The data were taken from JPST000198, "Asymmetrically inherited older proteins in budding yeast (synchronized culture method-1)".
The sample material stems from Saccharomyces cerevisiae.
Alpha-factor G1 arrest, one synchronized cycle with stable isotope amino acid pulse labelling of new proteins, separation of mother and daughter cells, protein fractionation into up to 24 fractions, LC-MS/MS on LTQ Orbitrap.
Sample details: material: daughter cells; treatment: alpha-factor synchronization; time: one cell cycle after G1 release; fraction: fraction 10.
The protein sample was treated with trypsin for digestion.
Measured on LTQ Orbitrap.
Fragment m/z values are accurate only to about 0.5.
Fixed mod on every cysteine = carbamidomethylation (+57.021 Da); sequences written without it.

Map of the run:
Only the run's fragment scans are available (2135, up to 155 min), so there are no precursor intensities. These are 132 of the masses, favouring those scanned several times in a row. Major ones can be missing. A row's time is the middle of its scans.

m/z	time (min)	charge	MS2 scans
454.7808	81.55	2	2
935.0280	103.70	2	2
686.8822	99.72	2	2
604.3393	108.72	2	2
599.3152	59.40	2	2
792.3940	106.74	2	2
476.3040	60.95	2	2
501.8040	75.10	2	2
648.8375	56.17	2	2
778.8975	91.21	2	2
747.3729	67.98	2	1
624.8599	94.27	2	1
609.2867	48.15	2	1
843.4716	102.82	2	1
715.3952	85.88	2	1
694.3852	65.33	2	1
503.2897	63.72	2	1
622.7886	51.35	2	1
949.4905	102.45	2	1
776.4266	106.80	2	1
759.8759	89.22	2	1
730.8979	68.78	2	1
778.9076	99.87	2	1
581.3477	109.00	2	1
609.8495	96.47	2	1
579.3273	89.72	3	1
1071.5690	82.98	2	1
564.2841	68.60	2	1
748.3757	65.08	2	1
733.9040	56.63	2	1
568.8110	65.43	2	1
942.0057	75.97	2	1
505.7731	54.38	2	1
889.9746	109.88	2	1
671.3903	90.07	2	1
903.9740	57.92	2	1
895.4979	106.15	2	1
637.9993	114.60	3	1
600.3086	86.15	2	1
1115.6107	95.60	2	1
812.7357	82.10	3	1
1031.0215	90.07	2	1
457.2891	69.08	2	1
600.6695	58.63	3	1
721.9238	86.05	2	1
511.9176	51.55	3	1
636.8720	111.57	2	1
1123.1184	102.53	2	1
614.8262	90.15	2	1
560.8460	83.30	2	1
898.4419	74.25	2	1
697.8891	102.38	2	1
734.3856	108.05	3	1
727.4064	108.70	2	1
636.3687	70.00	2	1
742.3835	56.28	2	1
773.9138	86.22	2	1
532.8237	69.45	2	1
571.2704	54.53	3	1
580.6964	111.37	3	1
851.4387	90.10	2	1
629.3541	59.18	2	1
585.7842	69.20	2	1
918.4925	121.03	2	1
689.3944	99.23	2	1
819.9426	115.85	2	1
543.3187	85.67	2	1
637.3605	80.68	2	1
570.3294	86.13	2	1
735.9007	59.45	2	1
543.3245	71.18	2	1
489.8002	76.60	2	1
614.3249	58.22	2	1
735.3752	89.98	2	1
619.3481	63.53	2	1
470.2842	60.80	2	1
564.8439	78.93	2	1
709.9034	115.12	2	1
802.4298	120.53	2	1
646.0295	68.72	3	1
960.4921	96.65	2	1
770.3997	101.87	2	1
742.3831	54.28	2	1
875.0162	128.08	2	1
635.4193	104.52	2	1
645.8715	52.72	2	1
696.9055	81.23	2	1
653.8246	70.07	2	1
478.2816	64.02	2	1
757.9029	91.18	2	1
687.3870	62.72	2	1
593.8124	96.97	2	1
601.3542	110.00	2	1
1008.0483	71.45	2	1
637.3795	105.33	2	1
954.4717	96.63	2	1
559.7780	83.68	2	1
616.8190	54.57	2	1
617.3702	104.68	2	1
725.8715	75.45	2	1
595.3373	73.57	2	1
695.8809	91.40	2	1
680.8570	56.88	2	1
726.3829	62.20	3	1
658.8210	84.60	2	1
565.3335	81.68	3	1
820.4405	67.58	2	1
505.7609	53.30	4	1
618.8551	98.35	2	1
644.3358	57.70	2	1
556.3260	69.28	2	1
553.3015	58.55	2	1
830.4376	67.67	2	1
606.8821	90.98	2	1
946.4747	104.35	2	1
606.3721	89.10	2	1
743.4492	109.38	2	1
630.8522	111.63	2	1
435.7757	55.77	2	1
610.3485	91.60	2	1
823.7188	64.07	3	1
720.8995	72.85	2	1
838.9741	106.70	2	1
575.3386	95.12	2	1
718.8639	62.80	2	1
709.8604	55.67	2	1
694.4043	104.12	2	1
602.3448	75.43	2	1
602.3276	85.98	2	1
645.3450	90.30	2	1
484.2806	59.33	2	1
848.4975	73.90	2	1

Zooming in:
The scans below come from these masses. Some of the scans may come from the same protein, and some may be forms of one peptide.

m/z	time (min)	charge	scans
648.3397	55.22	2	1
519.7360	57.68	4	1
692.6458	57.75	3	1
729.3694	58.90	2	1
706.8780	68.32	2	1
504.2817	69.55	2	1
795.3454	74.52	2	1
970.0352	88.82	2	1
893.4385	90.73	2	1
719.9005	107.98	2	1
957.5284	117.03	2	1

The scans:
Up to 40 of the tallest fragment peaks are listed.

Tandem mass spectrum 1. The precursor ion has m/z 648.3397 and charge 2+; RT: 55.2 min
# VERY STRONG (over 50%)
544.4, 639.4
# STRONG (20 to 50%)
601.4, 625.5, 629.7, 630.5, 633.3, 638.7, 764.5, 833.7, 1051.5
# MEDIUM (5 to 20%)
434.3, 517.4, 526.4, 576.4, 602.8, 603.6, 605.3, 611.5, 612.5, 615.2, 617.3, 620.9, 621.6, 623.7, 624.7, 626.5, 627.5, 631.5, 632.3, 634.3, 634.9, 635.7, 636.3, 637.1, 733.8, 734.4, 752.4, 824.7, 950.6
Putative peptide: IMTGELTPQSGR[+6.0201]
Assignment confidence: 0.40
Alternative assignments: none found
What each peak is: y7 = 764.5 | y9 = 950.6 | y10 = 1051.5 | y10(2+) = 526.4 | y6-H2O = 633.3 | b6-H2O = 627.5 | p-H2O(2+) = 639.4 | y6-H2O iso1 = 634.3

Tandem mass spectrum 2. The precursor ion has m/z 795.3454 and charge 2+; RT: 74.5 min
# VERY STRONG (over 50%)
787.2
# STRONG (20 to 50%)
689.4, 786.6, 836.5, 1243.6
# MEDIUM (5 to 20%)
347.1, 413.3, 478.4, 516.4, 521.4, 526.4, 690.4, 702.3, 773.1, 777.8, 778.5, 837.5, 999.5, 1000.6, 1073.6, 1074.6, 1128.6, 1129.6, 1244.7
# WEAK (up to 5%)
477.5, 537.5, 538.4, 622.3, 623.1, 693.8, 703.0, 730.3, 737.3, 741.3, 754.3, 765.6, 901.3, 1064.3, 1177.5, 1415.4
Putative peptide: WCDEYFYITHR
Assignment confidence: 0.99
Alternative assignments: none found
What each peak is: y3 = 413.3 | y4 = 526.4 | y5 = 689.4 | y6 = 836.5 | y7 = 999.5 | y8 = 1128.6 | y9 = 1243.6 | y9(2+) = 622.3 | y10(2+) = 702.3 | b2 = 347.1 | b5 = 754.3 | b6 = 901.3 | b8 = 1177.5 | b5-NH3 = 737.3 | p-H2O(2+) = 786.6 | p-NH3(2+) = 787.2 | y5 iso1 = 690.4 | y6 iso1 = 837.5 | y7 iso1 = 1000.6 | y8 iso1 = 1129.6 | y9 iso1 = 1244.7

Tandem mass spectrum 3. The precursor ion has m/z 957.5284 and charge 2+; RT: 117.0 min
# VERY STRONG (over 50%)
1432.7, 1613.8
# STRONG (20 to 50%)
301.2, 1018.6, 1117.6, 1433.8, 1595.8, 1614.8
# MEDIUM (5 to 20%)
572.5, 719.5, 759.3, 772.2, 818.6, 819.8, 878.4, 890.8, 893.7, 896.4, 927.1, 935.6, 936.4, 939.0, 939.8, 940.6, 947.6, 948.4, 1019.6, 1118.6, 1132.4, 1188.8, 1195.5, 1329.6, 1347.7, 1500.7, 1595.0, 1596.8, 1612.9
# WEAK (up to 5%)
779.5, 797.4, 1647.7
Putative peptide: no peptide assigned

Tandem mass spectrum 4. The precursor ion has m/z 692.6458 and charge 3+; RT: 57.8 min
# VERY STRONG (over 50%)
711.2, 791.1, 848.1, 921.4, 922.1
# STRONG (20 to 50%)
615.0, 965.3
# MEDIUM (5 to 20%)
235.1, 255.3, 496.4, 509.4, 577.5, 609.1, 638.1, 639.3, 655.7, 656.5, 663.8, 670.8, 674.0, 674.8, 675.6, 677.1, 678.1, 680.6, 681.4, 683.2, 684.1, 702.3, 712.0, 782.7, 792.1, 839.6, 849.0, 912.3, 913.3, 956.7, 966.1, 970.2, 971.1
Putative peptide: FSFNCPNQIDNDDPHKK
Assignment confidence: 0.90
Alternative assignments: none found
What each peak is: y4 = 509.4 | y4(2+) = 255.3 | y12(2+) = 711.2 | y13(2+) = 791.1 | y14(2+) = 848.1 | y15(2+) = 921.4 | y15(3+) = 615.0 | b2 = 235.1 | b4 = 496.4 | b5 = 656.5 | y12-NH3(2+) or y12-H2O(2+) = 702.3 | y16(2+) or b16(2+) = 965.3

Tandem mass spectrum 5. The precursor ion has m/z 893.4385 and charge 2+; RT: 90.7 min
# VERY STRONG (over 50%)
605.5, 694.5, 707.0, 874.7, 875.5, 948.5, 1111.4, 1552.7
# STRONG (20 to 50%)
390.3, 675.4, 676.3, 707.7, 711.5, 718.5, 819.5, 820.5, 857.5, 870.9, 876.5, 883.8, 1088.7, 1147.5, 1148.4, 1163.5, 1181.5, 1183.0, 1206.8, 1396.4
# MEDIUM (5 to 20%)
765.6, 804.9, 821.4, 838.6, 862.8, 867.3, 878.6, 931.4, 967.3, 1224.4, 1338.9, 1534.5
Putative peptide: SSCLNLYETLSQGVSK
Assignment confidence: 0.99
Alternative assignments: none found
What each peak is: y4 = 390.3 | y6 = 605.5 | y7 = 718.5 | y8 = 819.5 | y9 = 948.5 | y10 = 1111.4 | y12 = 1338.9 | b6 = 675.4 | b7 = 838.6 | b8 = 967.3 | b10 = 1181.5 | b14 = 1552.7 | y9-NH3 = 931.4 | b10-H2O = 1163.5

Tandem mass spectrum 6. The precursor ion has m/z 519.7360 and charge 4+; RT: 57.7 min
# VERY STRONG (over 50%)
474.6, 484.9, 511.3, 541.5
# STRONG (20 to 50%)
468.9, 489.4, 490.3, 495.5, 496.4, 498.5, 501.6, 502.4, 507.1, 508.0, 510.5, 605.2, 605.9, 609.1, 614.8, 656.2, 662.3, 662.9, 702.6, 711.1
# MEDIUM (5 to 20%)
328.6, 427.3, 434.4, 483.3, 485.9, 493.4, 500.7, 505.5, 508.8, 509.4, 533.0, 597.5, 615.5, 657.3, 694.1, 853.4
The same neutral mass as scan 4, at another charge and at about the same time. The peaks in common include that scan's b4, b5, y4, y12(2+) and y15(3+).
Putative peptide: FSFNCPNQIDNDDPHKK
Assignment confidence: 0.99
Alternative assignments: none found
What each peak is: y4 = 509.4 | y7 = 853.4 | y7(2+) = 427.3 | y8(2+) = 484.9 | y9(2+) = 541.5 | y10(2+) = 605.2 | y11(2+) = 662.3 | y12(2+) = 711.1 | y12(3+) = 474.6 | y15(3+) = 614.8 | b4 = 496.4 | b5 = 656.2 | b8(2+) = 498.5 | b8-H2O(2+) = 489.4 | b5 iso1 = 657.3

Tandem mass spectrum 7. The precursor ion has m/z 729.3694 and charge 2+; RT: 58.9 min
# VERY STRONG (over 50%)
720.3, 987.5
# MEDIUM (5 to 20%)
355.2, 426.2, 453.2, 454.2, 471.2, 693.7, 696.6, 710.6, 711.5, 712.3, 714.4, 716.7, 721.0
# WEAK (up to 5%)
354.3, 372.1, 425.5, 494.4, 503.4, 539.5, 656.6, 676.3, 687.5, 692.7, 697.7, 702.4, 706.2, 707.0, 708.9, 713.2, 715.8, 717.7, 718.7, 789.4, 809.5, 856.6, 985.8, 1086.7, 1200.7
Putative peptide: QENVPTSYTSGLR[+6.0201]
Assignment confidence: 0.99
Alternative assignments: none found
What each peak is: y5 = 539.5 | y6 = 702.4 | y7 = 789.4 | y9 = 987.5 | y9(2+) = 494.4 | y10 = 1086.7 | y11 = 1200.7 | b3 = 372.1 | b4 = 471.2 | b3-H2O = 354.3 | b3-NH3 = 355.2 | b4-H2O = 453.2 | b4-NH3 = 454.2 | p-H2O(2+) = 720.3

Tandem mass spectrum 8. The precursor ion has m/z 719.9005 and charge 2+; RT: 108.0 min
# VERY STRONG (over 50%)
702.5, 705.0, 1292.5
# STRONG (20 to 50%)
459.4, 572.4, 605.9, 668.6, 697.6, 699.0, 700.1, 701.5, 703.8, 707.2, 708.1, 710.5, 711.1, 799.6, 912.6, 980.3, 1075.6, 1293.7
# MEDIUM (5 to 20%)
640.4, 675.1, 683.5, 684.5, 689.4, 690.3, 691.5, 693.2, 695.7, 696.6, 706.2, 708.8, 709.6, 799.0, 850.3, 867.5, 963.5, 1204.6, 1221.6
Putative peptide: SFEYLNIIQLAK
Assignment confidence: 0.99
Alternative assignments: none found
What each peak is: y4 = 459.4 | y5 = 572.4 | y7 = 799.6 | y8 = 912.6 | y9 = 1075.6 | b5 = 640.4 | b7 = 867.5 | b8 = 980.3 | b10 = 1221.6 | b11 = 1292.5 | b7-NH3 = 850.3 | b8-NH3 = 963.5 | y10 or b10-NH3 = 1204.6 | p-H2O(2+) = 711.1 | b11 iso1 = 1293.7

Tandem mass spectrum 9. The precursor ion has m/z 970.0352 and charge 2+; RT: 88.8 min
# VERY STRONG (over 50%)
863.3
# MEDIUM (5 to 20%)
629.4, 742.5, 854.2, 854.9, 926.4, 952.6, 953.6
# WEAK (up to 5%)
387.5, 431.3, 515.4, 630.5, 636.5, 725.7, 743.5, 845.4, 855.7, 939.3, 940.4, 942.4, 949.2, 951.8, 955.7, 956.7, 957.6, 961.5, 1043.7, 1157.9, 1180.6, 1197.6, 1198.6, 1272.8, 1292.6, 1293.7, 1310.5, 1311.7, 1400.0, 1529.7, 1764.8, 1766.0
Putative peptide: TIPVEQNNSTIINQLVR
Assignment confidence: 0.99
Alternative assignments: none found
What each peak is: y4 = 515.4 | y5 = 629.4 | y6 = 742.5 | y12 = 1400.0 | y15(2+) = 863.3 | y15-H2O(2+) = 854.2 | b12-NH3 = 1293.7 | y6 iso1 = 743.5

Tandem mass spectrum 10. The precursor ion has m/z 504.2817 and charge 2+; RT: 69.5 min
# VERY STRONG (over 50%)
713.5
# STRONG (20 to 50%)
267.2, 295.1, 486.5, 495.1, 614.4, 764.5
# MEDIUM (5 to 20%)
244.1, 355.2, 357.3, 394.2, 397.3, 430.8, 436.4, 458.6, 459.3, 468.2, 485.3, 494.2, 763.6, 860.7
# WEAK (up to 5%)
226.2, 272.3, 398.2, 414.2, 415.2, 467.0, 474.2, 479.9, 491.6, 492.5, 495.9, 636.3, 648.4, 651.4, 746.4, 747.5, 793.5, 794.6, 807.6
Putative peptide: FFVQEIPK
Assignment confidence: 0.99
Alternative assignments: none found
What each peak is: y2 = 244.1 | y3 = 357.3 | y4 = 486.5 | y5 = 614.4 | y6 = 713.5 | y7 = 860.7 | b2 = 295.1 | b3 = 394.2 | b5 = 651.4 | b6 = 764.5 | y2-H2O = 226.2 | y4-H2O = 468.2 | b6-H2O = 746.4 | b6-NH3 = 747.5 | a2 = 267.2 | p-H2O(2+) = 495.1

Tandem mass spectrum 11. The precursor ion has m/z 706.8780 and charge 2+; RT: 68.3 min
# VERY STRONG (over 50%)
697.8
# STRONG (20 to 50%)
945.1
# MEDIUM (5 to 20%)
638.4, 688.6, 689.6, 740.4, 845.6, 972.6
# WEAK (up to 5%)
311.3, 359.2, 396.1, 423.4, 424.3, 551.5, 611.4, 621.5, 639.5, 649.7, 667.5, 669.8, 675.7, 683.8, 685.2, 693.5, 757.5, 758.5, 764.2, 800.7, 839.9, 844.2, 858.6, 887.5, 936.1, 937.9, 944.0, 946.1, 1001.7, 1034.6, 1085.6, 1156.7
Putative peptide: CGLHVAHSYLKK
Assignment confidence: 0.85
Alternative assignments: none found
What each peak is: y4 = 551.5 | y8 = 945.1 | y5 or b6 = 638.4 | p-H2O(2+) = 697.8 | y8 iso1 = 946.1

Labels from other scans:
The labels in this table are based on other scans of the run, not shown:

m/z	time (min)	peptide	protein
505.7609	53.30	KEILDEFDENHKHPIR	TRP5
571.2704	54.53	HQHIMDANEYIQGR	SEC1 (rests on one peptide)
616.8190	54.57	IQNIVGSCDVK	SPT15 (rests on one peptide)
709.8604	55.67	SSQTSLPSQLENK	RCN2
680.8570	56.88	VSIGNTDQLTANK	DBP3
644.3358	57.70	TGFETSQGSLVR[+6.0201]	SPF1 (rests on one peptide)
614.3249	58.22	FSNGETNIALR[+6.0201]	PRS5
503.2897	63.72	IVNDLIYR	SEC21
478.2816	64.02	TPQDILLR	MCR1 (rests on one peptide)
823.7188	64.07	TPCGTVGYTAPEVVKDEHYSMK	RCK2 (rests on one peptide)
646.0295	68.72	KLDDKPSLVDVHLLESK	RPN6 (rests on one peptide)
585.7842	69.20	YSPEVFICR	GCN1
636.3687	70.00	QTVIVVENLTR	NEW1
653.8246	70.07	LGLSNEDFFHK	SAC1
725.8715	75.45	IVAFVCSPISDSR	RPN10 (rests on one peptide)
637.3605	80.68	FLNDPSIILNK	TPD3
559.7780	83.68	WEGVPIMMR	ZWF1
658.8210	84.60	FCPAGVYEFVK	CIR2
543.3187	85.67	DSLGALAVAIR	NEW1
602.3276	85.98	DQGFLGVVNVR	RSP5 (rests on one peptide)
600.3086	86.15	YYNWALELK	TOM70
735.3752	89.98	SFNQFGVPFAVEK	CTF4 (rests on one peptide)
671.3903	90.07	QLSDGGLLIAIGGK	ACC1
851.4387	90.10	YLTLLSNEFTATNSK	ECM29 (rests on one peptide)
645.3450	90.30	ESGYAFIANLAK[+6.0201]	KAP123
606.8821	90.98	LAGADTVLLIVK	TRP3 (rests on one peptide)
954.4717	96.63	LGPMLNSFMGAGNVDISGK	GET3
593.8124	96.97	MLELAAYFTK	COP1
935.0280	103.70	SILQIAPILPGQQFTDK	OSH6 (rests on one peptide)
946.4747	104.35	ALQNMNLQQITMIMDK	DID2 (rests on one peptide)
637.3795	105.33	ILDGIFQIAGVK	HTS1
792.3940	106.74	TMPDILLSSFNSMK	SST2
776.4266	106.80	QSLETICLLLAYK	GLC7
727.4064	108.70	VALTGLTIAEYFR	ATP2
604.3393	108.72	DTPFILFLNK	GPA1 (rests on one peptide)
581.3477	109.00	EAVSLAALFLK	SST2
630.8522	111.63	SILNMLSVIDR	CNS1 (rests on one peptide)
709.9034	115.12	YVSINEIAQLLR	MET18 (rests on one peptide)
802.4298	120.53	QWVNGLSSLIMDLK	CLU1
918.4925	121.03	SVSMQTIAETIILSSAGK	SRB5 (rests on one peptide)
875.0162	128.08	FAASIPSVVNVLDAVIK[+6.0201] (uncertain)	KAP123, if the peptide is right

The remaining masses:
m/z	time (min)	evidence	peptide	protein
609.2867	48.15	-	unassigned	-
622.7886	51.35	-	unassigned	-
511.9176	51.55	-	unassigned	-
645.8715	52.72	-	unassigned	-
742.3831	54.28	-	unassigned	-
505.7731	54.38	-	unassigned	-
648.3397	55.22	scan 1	IMTGELTPQSGR[+6.0201] (only a guess)	ARB1, if the peptide is right
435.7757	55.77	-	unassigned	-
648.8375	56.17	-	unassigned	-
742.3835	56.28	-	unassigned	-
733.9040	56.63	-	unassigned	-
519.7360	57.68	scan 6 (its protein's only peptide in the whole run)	FSFNCPNQIDNDDPHKK	HOC1 (rests on one peptide)
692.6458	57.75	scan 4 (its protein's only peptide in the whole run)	FSFNCPNQIDNDDPHKK	HOC1 (rests on one peptide)
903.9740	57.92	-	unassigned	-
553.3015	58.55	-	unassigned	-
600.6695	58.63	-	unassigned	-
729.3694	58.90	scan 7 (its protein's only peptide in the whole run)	QENVPTSYTSGLR[+6.0201]	YOR283W (rests on one peptide)
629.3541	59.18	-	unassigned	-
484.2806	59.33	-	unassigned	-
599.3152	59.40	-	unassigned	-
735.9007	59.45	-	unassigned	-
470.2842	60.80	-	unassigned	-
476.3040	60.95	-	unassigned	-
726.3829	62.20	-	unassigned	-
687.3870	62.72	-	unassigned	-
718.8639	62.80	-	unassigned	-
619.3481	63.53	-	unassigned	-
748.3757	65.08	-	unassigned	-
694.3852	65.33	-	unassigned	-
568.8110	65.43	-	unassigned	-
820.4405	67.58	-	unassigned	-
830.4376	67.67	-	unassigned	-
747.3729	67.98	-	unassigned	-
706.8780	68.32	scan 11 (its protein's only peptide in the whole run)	CGLHVAHSYLKK	GAL3 (rests on one peptide)
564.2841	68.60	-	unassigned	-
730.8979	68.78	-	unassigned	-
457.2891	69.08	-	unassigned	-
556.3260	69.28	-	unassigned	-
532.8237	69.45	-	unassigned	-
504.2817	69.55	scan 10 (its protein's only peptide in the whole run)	FFVQEIPK	ABD1 (rests on one peptide)
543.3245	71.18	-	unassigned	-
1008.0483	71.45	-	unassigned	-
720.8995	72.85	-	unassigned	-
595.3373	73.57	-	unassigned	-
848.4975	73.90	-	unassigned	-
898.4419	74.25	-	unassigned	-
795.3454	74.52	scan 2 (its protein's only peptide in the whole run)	WCDEYFYITHR	HEM13 (rests on one peptide)
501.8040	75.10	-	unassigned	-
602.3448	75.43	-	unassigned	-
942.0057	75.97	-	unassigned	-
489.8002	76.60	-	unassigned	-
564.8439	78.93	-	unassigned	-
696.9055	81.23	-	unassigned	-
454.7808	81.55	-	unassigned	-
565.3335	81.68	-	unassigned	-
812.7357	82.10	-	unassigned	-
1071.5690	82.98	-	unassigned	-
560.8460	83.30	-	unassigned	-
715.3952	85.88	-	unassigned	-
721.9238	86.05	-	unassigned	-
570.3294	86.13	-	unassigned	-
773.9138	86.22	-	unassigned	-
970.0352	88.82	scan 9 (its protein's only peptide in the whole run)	TIPVEQNNSTIINQLVR	STE7 (rests on one peptide)
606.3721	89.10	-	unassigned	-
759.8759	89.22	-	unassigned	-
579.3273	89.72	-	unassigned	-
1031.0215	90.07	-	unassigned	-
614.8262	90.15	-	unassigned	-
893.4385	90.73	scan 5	SSCLNLYETLSQGVSK	RKR1
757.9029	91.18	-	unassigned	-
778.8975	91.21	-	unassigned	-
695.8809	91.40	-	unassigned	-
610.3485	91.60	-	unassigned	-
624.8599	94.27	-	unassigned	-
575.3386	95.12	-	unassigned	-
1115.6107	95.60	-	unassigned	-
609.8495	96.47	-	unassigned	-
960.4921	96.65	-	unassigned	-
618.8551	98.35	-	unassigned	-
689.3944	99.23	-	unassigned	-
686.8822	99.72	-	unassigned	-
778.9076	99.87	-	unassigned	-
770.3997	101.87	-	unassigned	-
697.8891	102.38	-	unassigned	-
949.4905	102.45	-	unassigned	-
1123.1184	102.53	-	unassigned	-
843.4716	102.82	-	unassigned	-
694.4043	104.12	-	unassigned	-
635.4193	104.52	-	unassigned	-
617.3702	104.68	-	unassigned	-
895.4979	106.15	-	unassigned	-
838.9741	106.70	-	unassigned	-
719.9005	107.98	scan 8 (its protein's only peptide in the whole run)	SFEYLNIIQLAK	APL3 (rests on one peptide)
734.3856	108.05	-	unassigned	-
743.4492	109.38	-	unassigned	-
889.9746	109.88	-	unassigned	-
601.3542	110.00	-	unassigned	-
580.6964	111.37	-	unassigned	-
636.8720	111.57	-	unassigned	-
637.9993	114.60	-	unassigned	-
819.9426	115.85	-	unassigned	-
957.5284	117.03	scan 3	unassigned	-